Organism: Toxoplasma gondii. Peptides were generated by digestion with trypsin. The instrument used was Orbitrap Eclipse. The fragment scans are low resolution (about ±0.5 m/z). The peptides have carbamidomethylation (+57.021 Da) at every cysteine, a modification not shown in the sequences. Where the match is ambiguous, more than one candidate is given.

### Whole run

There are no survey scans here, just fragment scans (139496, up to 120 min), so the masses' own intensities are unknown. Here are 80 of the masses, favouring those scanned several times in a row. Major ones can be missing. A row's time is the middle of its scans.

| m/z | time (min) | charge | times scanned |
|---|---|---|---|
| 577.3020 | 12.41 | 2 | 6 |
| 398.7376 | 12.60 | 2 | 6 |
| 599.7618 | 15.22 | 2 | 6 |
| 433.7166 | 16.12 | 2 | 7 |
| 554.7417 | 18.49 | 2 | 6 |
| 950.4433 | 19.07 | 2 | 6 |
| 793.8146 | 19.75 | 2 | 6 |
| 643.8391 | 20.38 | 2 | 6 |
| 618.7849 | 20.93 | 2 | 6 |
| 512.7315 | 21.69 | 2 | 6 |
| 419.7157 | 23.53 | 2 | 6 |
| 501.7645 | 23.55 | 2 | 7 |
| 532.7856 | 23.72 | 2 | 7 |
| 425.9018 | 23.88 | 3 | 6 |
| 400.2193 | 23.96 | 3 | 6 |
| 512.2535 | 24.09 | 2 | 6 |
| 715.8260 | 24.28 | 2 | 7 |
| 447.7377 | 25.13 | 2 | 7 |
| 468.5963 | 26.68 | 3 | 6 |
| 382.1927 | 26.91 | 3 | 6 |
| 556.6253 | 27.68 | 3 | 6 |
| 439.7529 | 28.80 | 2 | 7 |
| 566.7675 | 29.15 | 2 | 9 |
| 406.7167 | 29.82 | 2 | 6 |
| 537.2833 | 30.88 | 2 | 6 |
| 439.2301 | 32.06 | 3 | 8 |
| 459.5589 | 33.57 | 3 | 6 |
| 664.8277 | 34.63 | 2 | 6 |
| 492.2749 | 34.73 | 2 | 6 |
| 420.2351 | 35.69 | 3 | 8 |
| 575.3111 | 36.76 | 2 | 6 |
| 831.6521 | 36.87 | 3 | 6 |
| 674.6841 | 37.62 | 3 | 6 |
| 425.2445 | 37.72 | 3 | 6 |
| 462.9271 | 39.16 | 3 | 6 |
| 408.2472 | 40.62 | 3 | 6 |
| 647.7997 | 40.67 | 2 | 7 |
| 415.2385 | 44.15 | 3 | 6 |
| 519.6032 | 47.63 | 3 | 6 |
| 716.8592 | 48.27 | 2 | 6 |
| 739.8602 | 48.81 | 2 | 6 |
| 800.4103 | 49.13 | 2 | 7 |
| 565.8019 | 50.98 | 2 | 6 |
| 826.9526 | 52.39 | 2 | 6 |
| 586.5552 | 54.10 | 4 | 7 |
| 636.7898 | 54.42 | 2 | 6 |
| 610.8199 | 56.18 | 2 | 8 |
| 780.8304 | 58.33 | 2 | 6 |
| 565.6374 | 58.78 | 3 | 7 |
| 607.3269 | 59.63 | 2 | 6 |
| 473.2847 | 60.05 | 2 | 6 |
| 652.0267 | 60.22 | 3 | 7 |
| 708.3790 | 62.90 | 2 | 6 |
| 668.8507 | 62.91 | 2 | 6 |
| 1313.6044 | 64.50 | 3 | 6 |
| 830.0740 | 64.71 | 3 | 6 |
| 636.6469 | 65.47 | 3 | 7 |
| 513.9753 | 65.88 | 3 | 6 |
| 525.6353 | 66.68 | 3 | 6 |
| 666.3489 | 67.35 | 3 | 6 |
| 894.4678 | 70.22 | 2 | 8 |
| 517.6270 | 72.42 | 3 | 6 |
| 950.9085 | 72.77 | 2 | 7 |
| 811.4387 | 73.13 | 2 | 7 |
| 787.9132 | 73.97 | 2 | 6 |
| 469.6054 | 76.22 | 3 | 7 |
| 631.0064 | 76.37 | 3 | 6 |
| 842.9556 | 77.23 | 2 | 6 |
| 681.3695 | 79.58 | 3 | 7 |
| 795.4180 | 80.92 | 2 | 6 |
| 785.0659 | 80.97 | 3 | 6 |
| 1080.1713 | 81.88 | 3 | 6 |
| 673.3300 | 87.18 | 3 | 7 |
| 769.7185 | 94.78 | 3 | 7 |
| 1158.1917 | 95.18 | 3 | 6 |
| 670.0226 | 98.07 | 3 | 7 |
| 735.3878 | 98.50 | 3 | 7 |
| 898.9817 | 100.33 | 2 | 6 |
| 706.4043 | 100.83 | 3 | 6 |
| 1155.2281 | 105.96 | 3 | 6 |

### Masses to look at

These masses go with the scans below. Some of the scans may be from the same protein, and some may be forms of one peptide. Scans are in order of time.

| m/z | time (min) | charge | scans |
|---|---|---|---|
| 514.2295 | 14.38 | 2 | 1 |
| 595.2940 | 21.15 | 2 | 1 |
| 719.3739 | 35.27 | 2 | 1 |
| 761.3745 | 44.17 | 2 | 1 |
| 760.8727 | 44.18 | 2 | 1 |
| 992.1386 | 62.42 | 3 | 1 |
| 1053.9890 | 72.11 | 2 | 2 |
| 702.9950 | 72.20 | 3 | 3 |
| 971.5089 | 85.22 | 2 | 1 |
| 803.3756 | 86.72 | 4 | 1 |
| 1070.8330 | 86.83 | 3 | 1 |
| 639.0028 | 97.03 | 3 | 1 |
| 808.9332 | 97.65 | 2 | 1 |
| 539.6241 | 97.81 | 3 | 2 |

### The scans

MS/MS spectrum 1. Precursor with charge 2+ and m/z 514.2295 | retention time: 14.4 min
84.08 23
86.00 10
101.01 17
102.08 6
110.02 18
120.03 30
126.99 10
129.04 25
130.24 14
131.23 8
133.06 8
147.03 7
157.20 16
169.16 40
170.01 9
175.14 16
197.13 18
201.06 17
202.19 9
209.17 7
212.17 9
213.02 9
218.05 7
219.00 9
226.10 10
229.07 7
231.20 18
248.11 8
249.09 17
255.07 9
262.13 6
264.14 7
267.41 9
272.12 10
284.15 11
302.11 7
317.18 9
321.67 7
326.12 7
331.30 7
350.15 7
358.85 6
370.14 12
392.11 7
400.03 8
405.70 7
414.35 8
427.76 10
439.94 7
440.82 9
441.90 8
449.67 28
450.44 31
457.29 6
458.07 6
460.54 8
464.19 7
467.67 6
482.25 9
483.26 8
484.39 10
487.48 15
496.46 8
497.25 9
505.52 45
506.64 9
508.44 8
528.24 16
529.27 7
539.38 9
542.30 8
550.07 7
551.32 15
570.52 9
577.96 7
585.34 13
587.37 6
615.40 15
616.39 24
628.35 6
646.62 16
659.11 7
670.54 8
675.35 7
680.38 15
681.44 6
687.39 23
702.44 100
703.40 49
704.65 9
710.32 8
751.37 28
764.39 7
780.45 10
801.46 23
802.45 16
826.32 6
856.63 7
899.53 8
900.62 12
What each peak is:
* 175.14 = y1
* 450.44 = y3
* 551.32 = y4
* 680.38 = y5
* 751.37 = y6
* 157.20 = y1-H2O
* 249.09 = a2
* 505.52 = p-H2O++
* 120.03 = immonium F
* 681.44 = y5 isotope
Possible peptides:
1) EFAETM[+15.9949]QR [favoured, 80%]
2) something else [outside chance, 20%]
From: ABC1 family protein (TGME49_259115, S8F159), if the peptide is right

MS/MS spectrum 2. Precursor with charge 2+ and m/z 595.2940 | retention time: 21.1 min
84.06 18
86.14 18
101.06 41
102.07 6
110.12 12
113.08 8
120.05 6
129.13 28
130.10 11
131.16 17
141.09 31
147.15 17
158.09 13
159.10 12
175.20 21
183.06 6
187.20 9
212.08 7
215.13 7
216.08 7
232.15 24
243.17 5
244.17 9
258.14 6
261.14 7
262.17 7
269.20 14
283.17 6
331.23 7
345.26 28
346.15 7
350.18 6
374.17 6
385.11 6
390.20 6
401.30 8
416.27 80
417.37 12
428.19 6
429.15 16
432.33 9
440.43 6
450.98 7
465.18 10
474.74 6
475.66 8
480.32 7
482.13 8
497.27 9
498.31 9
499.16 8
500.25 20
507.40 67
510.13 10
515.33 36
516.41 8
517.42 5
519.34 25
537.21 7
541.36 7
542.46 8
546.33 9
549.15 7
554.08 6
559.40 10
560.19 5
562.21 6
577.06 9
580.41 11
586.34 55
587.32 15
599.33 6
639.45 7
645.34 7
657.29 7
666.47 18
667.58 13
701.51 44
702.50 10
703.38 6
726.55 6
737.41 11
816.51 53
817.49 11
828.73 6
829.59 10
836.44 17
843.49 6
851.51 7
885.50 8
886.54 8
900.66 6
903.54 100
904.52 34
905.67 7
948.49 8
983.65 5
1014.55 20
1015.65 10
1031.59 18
What each peak is:
* 175.20 = y1
* 232.15 = y2
* 345.26 = y3
* 416.27 = y4
* 515.33 = y5
* 701.51 = y7
* 816.51 = y8
* 903.54 = y9
* 1031.59 = y10
* 159.10 = b2
* 374.17 = b4
* 215.13 = y2-NH3
* 498.31 = y5-NH3
* 885.50 = y9-H2O
* 886.54 = y9-NH3
* 1014.55 = y10-NH3
* 507.40 = y10-H2O++
* 141.09 = b2-H2O
* 269.20 = b3-H2O
* 657.29 = b7-H2O
* 131.16 = a2
* 86.14 = immonium L/I
* 417.37 = y4 isotope
* 702.50 = y7 isotope
* 817.49 = y8 isotope
* 904.52 = y9 isotope
* 1015.65 = y10-NH3 isotope
Possible peptides:
1) GTQSDDAVALGR [secure, 99%]
From: ABC1 family protein (TGME49_259115, S8F159)

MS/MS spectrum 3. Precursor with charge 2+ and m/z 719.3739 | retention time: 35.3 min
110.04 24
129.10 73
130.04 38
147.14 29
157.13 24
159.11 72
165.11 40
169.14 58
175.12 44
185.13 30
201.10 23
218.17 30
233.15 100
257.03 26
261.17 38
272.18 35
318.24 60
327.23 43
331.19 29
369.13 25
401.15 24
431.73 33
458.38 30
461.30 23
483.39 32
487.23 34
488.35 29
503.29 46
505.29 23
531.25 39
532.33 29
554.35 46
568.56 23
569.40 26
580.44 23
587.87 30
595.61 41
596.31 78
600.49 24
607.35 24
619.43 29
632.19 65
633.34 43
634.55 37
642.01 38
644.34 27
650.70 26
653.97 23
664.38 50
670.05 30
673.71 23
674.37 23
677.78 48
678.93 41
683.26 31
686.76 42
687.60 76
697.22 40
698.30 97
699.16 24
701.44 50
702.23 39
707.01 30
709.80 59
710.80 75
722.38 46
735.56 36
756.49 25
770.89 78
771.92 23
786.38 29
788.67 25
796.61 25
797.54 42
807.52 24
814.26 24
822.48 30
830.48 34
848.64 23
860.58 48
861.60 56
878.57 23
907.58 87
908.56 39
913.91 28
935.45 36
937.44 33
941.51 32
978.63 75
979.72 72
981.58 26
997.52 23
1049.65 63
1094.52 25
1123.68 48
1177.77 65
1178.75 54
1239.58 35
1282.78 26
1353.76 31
What each peak is:
* 147.14 = y1
* 607.35 = y5
* 664.38 = y6
* 735.56 = y7
* 907.58 = y9
* 978.63 = y10
* 1049.65 = y11
* 1177.77 = y13
* 261.17 = b2
* 318.24 = b3
* 531.25 = b6
* 756.49 = b9-H2O
* 233.15 = a2
* 710.80 = p-H2O++
* 908.56 = y9 isotope
* 1178.75 = y13 isotope
Possible peptides:
1) M[+15.9949]IGAAATAAGPTYVK [secure, 99%]
From: ABC1 family protein (TGME49_259115, S8F159)

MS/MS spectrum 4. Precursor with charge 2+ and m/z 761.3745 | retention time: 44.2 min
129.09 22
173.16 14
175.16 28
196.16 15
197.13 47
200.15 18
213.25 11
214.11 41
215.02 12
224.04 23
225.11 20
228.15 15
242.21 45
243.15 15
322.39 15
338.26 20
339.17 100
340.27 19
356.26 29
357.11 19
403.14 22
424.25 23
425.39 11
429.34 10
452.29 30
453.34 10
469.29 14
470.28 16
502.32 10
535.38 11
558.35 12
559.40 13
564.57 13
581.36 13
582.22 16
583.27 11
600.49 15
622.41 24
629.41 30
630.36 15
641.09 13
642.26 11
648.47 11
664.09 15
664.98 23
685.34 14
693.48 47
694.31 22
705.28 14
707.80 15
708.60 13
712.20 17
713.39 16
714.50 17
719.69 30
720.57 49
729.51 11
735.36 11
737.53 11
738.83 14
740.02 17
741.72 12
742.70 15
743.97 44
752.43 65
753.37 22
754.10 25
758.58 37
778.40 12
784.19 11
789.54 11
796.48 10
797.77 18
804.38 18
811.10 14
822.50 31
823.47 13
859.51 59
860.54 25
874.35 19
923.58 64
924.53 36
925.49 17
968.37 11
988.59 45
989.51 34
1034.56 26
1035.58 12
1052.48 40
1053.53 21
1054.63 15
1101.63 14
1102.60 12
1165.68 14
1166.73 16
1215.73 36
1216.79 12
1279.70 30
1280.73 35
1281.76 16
What each peak is:
* 175.16 = y1
* 535.38 = y4
* 622.41 = y5
* 693.48 = y6
* 822.50 = y7
* 923.58 = y8
* 1052.48 = y9
* 1165.68 = y10
* 1279.70 = y11
* 242.21 = b2
* 356.26 = b3
* 469.29 = b4
* 1034.56 = y9-H2O
* 338.26 = b3-H2O
* 339.17 = b3-NH3
* 452.29 = b4-NH3
* 581.36 = b5-NH3
* 214.11 = a2
* 453.34 = b4-NH3 isotope
* 694.31 = y6 isotope
* 823.47 = y7 isotope
* 924.53 = y8 isotope
* 1035.58 = y9-H2O isotope
* 1053.53 = y9 isotope
Possible peptides:
1) QLNLETEASNVM[+15.9949]R selected as M+1 [secure, 99%]
From: ABC1 family protein (TGME49_259115, S8F159)

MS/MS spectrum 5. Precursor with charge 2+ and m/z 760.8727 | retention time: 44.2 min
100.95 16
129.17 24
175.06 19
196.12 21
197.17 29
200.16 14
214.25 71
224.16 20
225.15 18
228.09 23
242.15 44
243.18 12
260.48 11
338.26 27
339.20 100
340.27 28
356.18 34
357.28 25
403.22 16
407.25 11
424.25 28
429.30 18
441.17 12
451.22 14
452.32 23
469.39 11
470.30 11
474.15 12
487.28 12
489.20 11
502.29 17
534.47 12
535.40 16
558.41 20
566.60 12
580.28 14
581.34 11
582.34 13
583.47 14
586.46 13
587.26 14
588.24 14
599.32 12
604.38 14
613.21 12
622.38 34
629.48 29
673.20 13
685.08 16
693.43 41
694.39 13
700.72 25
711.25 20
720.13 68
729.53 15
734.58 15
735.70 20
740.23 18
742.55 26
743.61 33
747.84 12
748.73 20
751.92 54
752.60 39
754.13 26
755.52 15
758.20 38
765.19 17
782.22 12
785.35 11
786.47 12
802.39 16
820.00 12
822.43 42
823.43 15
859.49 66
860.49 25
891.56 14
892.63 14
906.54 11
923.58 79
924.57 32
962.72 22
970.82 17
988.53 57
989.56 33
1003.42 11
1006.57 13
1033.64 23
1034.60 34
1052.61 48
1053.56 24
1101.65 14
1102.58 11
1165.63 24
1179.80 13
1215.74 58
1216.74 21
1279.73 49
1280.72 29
What each peak is:
* 175.06 = y1
* 535.40 = y4
* 622.38 = y5
* 693.43 = y6
* 822.43 = y7
* 923.58 = y8
* 1052.61 = y9
* 1165.63 = y10
* 583.47 = y10++
* 1279.73 = y11
* 242.15 = b2
* 356.18 = b3
* 469.39 = b4
* 604.38 = y5-H2O
* 224.16 = b2-H2O
* 338.26 = b3-H2O
* 339.20 = b3-NH3
* 451.22 = b4-H2O
* 452.32 = b4-NH3
* 580.28 = b5-H2O
* 214.25 = a2
* 751.92 = p-H2O++
* 694.39 = y6 isotope
* 823.43 = y7 isotope
* 924.57 = y8 isotope
* 1053.56 = y9 isotope
* 1280.72 = y11 isotope
Possible peptides:
1) QLNLETEASNVM[+15.9949]R [secure, 99%]
From: ABC1 family protein (TGME49_259115, S8F159)

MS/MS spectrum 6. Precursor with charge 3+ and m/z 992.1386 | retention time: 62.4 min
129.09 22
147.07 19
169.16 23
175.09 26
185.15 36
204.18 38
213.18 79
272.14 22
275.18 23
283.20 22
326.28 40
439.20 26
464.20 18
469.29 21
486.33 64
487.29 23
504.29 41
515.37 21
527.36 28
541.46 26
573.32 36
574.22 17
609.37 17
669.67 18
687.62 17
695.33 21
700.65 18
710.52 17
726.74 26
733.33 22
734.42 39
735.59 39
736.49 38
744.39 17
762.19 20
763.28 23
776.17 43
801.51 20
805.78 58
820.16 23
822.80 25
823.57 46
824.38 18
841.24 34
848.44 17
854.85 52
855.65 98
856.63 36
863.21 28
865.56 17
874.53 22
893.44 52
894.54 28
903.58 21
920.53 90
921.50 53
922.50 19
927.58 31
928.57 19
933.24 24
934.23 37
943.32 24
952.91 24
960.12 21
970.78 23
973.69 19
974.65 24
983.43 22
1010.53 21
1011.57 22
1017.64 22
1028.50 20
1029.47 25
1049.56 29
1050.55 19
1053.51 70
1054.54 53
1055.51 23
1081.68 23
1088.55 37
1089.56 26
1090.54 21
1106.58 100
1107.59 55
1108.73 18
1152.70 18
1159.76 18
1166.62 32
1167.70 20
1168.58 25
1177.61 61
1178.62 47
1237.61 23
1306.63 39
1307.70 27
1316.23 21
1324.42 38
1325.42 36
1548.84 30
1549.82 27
What each peak is:
* 175.09 = y1
* 504.29 = y4
* 734.42 = y6
* 920.53 = y8
* 1049.56 = y9
* 1106.58 = y10
* 1177.61 = y11
* 1306.63 = y12
* 1548.84 = y15
* 1324.42 = y26++
* 213.18 = b2
* 326.28 = b3
* 1053.51 = b10
* 934.23 = b19++
* 801.51 = y16-H2O++
* 185.15 = a2
* 921.50 = y8 isotope
* 1050.55 = y9 isotope
* 1054.54 = b10 isotope
* 1107.59 = y10 isotope
* 1178.62 = y11 isotope
* 1307.70 = y12 isotope
* 1549.82 = y15 isotope
Possible peptides:
1) VLLPPDESTTQATAGGQEAGEGETESLER selected as M+2 [secure, 98%]
From: ABC1 family protein (TGME49_259115, S8F159)

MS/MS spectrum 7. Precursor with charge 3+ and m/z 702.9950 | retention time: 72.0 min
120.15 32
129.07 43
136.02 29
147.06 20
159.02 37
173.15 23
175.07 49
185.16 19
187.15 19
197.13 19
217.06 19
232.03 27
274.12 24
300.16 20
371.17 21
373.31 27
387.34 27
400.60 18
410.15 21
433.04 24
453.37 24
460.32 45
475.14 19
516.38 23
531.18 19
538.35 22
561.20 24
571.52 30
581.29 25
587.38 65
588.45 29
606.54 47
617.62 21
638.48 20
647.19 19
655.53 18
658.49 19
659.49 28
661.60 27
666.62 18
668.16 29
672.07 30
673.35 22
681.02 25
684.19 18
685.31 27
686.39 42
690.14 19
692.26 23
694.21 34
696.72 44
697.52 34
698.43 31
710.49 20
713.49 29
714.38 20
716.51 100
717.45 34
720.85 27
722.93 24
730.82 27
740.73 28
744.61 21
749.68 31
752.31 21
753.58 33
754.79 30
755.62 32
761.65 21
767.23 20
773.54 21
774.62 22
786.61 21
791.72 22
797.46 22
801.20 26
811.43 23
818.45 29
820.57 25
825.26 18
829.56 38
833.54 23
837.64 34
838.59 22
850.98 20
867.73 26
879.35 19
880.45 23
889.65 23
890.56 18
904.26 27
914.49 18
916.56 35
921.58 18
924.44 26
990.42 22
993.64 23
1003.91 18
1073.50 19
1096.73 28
What each peak is:
* 175.07 = y1
* 274.12 = y2
* 387.34 = y3
* 516.38 = y4
* 716.51 = y6
* 829.56 = y7
* 916.56 = y8
* 531.18 = y10++
* 159.02 = b2
* 587.38 = y5 or b6
* 696.72 = y13++ or b14++
* 717.45 = y6 isotope
Possible peptides:
1) ASEGELETDDGSSLEAELVR [secure, 99%]
From: ABC1 family protein (TGME49_259115, S8F159)

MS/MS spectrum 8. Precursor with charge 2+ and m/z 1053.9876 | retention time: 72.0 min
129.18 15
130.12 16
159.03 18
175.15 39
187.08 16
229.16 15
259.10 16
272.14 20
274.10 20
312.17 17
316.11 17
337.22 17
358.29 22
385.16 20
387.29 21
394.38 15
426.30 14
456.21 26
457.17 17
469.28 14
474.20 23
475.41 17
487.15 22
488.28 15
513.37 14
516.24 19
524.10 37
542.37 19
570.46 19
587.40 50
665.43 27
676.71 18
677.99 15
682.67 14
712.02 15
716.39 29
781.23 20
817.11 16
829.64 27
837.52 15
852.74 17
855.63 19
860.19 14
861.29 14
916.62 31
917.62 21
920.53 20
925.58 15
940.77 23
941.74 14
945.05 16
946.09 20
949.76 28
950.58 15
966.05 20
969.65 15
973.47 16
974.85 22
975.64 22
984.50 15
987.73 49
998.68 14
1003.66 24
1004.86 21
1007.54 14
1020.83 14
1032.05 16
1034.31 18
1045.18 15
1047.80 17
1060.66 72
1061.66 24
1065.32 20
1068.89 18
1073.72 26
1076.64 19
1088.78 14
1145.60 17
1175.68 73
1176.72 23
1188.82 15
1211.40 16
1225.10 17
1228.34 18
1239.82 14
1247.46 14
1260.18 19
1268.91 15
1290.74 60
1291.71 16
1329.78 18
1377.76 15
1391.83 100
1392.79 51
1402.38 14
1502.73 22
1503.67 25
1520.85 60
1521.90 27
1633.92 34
Same neutral mass as scan 7, in a different charge state and at about the same time. The peaks in common include scan 7's y1, y3, y7 and y8.
What each peak is:
* 175.15 = y1
* 387.29 = y3
* 829.64 = y7
* 916.62 = y8
* 1003.66 = y9
* 1060.66 = y10
* 1175.68 = y11
* 1290.74 = y12
* 1391.83 = y13
* 1520.85 = y14
* 1633.92 = y15
* 474.20 = b5
* 716.39 = b7
* 570.46 = y5-NH3
* 456.21 = b5-H2O
* 1502.73 = b15-H2O
* 587.40 = b6 or y5
* 1045.18 = p-H2O++
* 917.62 = y8 isotope
* 1061.66 = y10 isotope
* 1176.72 = y11 isotope
* 1291.71 = y12 isotope
* 1392.79 = y13 isotope
* 1521.90 = y14 isotope
Possible peptides:
1) ASEGELETDDGSSLEAELVR [secure, 99%]
From: ABC1 family protein (TGME49_259115, S8F159)

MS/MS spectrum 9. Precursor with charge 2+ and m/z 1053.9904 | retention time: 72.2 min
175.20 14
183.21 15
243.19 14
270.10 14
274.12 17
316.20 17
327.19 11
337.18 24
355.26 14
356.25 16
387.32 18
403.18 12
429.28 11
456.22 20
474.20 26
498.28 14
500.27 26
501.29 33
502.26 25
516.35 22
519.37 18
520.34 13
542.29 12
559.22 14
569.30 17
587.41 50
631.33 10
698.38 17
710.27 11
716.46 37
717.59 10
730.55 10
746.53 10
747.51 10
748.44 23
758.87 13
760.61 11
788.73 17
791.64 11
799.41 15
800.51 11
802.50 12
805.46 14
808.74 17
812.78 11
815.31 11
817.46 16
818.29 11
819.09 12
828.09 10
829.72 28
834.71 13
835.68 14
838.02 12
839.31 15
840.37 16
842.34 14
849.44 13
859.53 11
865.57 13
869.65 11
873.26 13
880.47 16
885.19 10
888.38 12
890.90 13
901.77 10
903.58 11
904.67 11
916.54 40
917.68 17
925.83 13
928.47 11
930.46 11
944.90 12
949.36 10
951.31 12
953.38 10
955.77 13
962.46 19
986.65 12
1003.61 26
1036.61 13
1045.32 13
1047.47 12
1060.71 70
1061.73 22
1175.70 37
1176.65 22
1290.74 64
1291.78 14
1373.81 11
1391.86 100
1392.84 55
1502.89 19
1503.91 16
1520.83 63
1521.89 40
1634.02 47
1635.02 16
The same neutral mass as scan 7, in a different charge state and at about the same time. Shared peaks include scan 7's y1, y2, y3, y4, y7 and y8.
What each peak is:
* 175.20 = y1
* 274.12 = y2
* 387.32 = y3
* 516.35 = y4
* 829.72 = y7
* 916.54 = y8
* 1003.61 = y9
* 1060.71 = y10
* 1175.70 = y11
* 1290.74 = y12
* 1391.86 = y13
* 1520.83 = y14
* 1634.02 = y15
* 474.20 = b5
* 817.46 = b8
* 1047.47 = b10
* 986.65 = y9-NH3
* 270.10 = b3-H2O
* 327.19 = b4-H2O
* 456.22 = b5-H2O
* 569.30 = b6-H2O
* 698.38 = b7-H2O
* 799.41 = b8-H2O
* 587.41 = b6 or y5
* 716.46 = b7 or y6
* 1373.81 = y13-H2O or b14-H2O
* 1045.32 = p-H2O++
* 818.29 = b8 isotope
* 917.68 = y8 isotope
* 1061.73 = y10 isotope
* 1176.65 = y11 isotope
* 1291.78 = y12 isotope
* 1392.84 = y13 isotope
* 1521.89 = y14 isotope
* 1635.02 = y15 isotope
Possible peptides:
1) ASEGELETDDGSSLEAELVR [secure, 99%]
From: ABC1 family protein (TGME49_259115, S8F159)

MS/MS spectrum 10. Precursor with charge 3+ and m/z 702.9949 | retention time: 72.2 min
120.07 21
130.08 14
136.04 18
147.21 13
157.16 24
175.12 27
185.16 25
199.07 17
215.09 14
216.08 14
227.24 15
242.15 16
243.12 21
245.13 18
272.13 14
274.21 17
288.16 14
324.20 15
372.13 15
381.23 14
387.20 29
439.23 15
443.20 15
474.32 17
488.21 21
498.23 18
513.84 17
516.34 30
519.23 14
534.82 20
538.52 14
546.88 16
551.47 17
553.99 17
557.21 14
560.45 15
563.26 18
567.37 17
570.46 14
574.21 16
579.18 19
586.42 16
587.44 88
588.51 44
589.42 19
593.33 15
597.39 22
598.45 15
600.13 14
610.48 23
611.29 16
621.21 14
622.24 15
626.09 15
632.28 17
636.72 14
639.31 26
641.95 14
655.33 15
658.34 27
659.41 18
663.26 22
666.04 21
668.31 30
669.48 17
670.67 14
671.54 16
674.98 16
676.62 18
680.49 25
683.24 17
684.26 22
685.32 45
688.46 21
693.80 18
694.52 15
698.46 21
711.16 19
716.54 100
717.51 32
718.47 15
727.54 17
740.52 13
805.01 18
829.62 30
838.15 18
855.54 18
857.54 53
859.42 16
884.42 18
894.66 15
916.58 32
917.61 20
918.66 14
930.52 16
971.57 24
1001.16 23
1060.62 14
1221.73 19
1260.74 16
Same precursor as scan 7 and at about the same time. The peaks in common include scan 7's y1, y2, y3, y4, y6, y7 and y8.
What each peak is:
* 175.12 = y1
* 274.21 = y2
* 387.20 = y3
* 516.34 = y4
* 716.54 = y6
* 829.62 = y7
* 916.58 = y8
* 1060.62 = y10
* 288.16 = b3
* 474.32 = b5
* 157.16 = y1-H2O
* 587.44 = y5 or b6
* 698.46 = y6-H2O or b7-H2O
* 717.51 = y6 isotope
Possible peptides:
1) ASEGELETDDGSSLEAELVR [secure, 99%]
From: ABC1 family protein (TGME49_259115, S8F159)

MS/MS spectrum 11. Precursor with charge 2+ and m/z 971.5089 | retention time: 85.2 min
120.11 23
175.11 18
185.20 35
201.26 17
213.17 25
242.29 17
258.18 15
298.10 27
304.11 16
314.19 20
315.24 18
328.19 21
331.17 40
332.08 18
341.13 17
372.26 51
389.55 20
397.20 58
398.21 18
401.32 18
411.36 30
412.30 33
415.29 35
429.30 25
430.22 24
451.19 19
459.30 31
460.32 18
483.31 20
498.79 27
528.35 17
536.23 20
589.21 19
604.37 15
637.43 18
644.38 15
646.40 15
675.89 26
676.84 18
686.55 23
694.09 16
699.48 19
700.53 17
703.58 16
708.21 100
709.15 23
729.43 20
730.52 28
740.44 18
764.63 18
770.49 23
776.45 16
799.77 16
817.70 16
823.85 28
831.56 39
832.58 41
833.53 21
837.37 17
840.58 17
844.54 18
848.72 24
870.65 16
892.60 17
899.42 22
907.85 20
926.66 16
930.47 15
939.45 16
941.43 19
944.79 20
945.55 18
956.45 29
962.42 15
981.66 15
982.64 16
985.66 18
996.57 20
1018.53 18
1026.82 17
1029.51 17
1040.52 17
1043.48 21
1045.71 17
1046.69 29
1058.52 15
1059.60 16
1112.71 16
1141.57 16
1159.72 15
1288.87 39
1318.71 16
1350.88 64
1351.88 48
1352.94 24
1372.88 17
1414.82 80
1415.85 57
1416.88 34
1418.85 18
What each peak is:
* 372.26 = y4
* 459.30 = y5
* 686.55 = y7
* 985.66 = y9
* 1414.82 = y13
* 708.21 = y13++
* 764.63 = y14++
* 213.17 = b2
* 328.19 = b3
* 415.29 = b4
* 528.35 = b5
* 258.18 = y3-NH3
* 397.20 = b4-H2O
* 939.45 = b9-H2O
* 185.20 = a2
* 962.42 = p-H2O++
* 398.21 = b4-H2O isotope
* 1415.85 = y13 isotope
Possible peptides:
1) LVDSLPGM[+15.9949]QWLNLSPGAK [secure, 99%]
From: ABC1 family protein (TGME49_259115, S8F159)

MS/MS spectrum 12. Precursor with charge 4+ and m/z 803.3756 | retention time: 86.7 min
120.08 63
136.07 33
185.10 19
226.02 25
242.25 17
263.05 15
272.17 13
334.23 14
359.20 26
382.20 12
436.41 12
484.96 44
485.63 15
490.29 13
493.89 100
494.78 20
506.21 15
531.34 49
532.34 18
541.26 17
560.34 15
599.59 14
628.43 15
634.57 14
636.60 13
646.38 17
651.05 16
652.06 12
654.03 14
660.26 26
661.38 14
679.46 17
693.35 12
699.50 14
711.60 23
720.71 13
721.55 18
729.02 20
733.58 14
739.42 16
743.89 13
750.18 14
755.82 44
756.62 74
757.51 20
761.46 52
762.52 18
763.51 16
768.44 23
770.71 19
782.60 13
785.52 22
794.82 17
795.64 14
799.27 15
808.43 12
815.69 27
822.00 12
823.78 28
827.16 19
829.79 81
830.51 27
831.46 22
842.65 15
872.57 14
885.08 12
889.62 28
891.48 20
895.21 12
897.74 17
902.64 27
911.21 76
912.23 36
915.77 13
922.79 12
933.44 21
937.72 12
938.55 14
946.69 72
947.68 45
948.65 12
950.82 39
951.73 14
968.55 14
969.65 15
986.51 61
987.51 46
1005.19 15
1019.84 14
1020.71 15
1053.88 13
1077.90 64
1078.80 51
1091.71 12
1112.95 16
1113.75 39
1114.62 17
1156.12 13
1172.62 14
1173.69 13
What each peak is:
* 272.17 = y2
* 359.20 = y3
* 531.34 = y5
* 761.46 = y7
* 889.62 = y8
* 986.51 = y9
* 493.89 = y9++
* 1172.62 = y11
* 950.82 = y17++
* 693.35 = b6
* 755.82 = b13++
* 829.79 = b14++
* 911.21 = b15++
* 946.69 = b16++
* 1077.90 = b18++
* 968.55 = y9-H2O
* 799.27 = p-H2O++++
* 120.08 = immonium F
* 136.07 = immonium Y
* 532.34 = y5 isotope
* 762.52 = y7 isotope
* 987.51 = y9 isotope
Possible peptides:
1) LEDPTHRDFLSQAFYAFDAPQTEGDSPR [secure, 99%]
From: ABC1 family protein (TGME49_259115, S8F159)

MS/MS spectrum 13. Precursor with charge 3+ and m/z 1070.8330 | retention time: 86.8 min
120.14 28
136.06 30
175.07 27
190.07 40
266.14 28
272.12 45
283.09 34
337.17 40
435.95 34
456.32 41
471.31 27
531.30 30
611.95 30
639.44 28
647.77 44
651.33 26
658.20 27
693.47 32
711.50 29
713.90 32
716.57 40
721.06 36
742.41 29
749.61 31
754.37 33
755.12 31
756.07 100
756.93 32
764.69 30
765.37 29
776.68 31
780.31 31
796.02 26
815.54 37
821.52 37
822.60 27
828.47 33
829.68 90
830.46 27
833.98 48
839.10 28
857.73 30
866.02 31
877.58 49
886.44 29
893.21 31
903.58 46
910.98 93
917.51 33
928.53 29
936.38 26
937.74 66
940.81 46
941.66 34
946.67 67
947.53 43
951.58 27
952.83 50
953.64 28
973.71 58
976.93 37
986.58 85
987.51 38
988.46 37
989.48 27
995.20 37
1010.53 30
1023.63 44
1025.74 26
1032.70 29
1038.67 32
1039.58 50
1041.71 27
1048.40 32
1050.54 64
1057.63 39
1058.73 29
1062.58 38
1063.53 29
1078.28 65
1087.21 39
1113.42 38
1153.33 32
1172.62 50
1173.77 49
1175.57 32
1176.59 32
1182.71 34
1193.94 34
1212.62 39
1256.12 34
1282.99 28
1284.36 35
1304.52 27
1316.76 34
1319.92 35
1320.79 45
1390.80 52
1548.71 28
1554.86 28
Same neutral mass as scan 12, at another charge and at about the same time. Recurring here: that scan's b13++, b14++, b15++, b16++, y2, y5, y9 and y11.
What each peak is:
* 175.07 = y1
* 272.12 = y2
* 531.30 = y5
* 266.14 = y5++
* 986.58 = y9
* 1057.63 = y10
* 1172.62 = y11
* 1390.80 = y13
* 886.44 = y16++
* 1050.54 = y19++
* 693.47 = b6
* 756.07 = b13++
* 829.68 = b14++
* 910.98 = b15++
* 946.67 = b16++
* 1113.42 = b19++
* 951.58 = b25+++
* 1041.71 = y19-H2O++
* 120.14 = immonium F
* 136.06 = immonium Y
* 987.51 = y9 isotope
* 1058.73 = y10 isotope
Possible peptides:
1) LEDPTHRDFLSQAFYAFDAPQTEGDSPR [secure, 99%]
From: ABC1 family protein (TGME49_259115, S8F159)

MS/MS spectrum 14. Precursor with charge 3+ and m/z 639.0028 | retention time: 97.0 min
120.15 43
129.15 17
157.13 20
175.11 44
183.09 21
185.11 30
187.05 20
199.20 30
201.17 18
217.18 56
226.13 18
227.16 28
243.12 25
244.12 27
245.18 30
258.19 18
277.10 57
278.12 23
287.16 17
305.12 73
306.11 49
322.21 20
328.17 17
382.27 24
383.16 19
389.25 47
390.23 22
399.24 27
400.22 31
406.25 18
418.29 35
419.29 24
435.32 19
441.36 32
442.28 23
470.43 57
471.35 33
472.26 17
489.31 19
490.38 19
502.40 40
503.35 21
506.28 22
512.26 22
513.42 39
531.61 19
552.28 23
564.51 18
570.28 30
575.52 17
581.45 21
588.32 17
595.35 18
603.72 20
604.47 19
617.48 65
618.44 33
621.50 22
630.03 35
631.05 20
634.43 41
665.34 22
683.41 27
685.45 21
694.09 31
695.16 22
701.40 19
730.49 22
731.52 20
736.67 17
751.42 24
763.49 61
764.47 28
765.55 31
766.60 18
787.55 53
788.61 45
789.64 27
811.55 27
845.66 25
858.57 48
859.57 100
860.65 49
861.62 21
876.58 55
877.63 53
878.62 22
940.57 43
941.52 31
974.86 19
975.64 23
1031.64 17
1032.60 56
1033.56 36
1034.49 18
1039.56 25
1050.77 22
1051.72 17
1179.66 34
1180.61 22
What each peak is:
* 175.11 = y1
* 322.21 = y2
* 435.32 = y3
* 506.28 = y4
* 634.43 = y5
* 763.49 = y6
* 382.27 = y6++
* 876.58 = y7
* 975.64 = y8
* 570.28 = b5
* 683.41 = b6
* 811.55 = b7
* 406.25 = b7++
* 940.57 = b8
* 1039.56 = b9
* 157.13 = y1-H2O
* 489.31 = y4-NH3
* 552.28 = b5-H2O
* 120.15 = immonium F
* 764.47 = y6 isotope
* 941.52 = b8 isotope
Possible peptides:
1) HTTETLQEVLEQALFR [secure, 99%]
From: ABC1 family protein (TGME49_259115, S8F159)

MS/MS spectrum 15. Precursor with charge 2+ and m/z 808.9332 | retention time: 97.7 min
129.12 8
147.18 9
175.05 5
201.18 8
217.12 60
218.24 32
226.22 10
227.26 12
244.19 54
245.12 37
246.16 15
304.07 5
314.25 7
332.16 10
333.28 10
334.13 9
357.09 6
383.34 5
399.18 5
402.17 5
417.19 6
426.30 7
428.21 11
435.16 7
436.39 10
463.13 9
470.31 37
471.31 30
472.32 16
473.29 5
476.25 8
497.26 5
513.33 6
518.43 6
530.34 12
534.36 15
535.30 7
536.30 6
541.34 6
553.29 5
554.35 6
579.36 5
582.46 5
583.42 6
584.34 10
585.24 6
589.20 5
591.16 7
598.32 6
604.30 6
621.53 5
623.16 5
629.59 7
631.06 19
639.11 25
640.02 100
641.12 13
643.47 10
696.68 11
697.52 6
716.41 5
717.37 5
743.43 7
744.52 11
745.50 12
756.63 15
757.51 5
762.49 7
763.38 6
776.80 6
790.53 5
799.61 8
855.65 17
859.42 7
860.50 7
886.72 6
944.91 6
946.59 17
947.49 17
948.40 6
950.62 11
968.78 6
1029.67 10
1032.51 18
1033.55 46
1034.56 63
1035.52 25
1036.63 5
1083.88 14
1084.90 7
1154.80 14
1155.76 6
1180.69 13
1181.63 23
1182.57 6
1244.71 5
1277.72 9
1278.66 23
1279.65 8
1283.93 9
What each peak is:
* 147.18 = y1
* 530.34 = y5
* 643.47 = y6
* 756.63 = y7
* 855.65 = y8
* 968.78 = y9
* 1083.88 = y10
* 1154.80 = y11
* 1283.93 = y12
* 463.13 = b4
* 534.36 = b5
* 762.49 = b7
* 129.12 = y1-H2O
* 201.18 = y2-NH3
* 314.25 = y3-NH3
* 513.33 = y5-NH3
* 435.16 = a4
* 946.59 = a9
* 757.51 = y7 isotope
* 1084.90 = y10 isotope
* 1155.76 = y11 isotope
Possible peptides:
1) DAM[+15.9949]EADLVILQALAK [secure, 99%]
From: ABC1 family protein (TGME49_259115, S8F159)

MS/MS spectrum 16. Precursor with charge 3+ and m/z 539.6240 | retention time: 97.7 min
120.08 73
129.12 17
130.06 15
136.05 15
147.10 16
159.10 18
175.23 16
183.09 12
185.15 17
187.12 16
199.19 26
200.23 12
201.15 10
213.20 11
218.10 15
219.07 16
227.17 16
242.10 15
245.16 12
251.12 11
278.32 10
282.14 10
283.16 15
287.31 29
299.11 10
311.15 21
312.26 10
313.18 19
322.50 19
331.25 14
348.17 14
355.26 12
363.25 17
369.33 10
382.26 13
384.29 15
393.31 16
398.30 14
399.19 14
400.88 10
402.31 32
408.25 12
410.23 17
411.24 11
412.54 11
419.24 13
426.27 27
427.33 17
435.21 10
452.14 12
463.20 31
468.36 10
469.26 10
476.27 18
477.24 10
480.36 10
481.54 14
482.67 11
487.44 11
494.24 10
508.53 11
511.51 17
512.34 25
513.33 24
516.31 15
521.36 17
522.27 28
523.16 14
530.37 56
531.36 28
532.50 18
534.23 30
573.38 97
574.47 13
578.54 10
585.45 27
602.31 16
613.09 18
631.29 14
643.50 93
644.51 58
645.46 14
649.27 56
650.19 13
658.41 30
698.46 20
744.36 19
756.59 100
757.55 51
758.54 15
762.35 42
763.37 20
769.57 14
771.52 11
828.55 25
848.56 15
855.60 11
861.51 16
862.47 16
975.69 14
The same neutral mass as scan 15, at another charge and at about the same time. Shared peaks include that scan's b4, b5, b7, y1, y5, y6, y7 and y8.
What each peak is:
* 147.10 = y1
* 218.10 = y2
* 331.25 = y3
* 402.31 = y4
* 530.37 = y5
* 643.50 = y6
* 756.59 = y7
* 855.60 = y8
* 187.12 = b2
* 463.20 = b4
* 534.23 = b5
* 649.27 = b6
* 762.35 = b7
* 129.12 = y1-H2O
* 384.29 = y4-H2O
* 512.34 = y5-H2O
* 631.29 = b6-H2O
* 159.10 = a2
* 650.19 = b6 isotope
* 757.55 = y7 isotope
* 763.37 = b7 isotope
Possible peptides:
1) DAM[+15.9949]EADLVILQALAK [secure, 99%]
From: ABC1 family protein (TGME49_259115, S8F159)

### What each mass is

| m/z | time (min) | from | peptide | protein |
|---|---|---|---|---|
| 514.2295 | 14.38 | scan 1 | EFAETM[+15.9949]QR (uncertain) | ABC1 family protein (S8F159), if the peptide is right |
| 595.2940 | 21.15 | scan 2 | GTQSDDAVALGR | ABC1 family protein (S8F159) |
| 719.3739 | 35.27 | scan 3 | M[+15.9949]IGAAATAAGPTYVK | ABC1 family protein (S8F159) |
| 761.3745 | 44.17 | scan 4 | QLNLETEASNVM[+15.9949]R selected as M+1 | ABC1 family protein (S8F159) |
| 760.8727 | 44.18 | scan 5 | QLNLETEASNVM[+15.9949]R | ABC1 family protein (S8F159) |
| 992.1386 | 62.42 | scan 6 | VLLPPDESTTQATAGGQEAGEGETESLER selected as M+2 | ABC1 family protein (S8F159) |
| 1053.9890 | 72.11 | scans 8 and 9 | ASEGELETDDGSSLEAELVR | ABC1 family protein (S8F159) |
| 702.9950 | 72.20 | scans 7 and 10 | ASEGELETDDGSSLEAELVR | ABC1 family protein (S8F159) |
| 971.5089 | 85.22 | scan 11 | LVDSLPGM[+15.9949]QWLNLSPGAK | ABC1 family protein (S8F159) |
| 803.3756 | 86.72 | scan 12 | LEDPTHRDFLSQAFYAFDAPQTEGDSPR | ABC1 family protein (S8F159) |
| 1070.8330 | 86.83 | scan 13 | LEDPTHRDFLSQAFYAFDAPQTEGDSPR | ABC1 family protein (S8F159) |
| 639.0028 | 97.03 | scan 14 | HTTETLQEVLEQALFR | ABC1 family protein (S8F159) |
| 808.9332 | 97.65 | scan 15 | DAM[+15.9949]EADLVILQALAK | ABC1 family protein (S8F159) |
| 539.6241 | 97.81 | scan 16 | DAM[+15.9949]EADLVILQALAK | ABC1 family protein (S8F159) |

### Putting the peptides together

- Scans 2, 3, 4, 5, 6, 7, 8, 9, 10, 11, 12, 13, 14, 15 and 16: 9 peptides of ABC1 family protein (TGME49_259115, S8F159). These scans cover residues 716-746, 825-852, 952-963, 1023-1055, 1064-1076, 1273-1292 and 1342-1370 of its 1640 residues. Scan 1 may belong here too.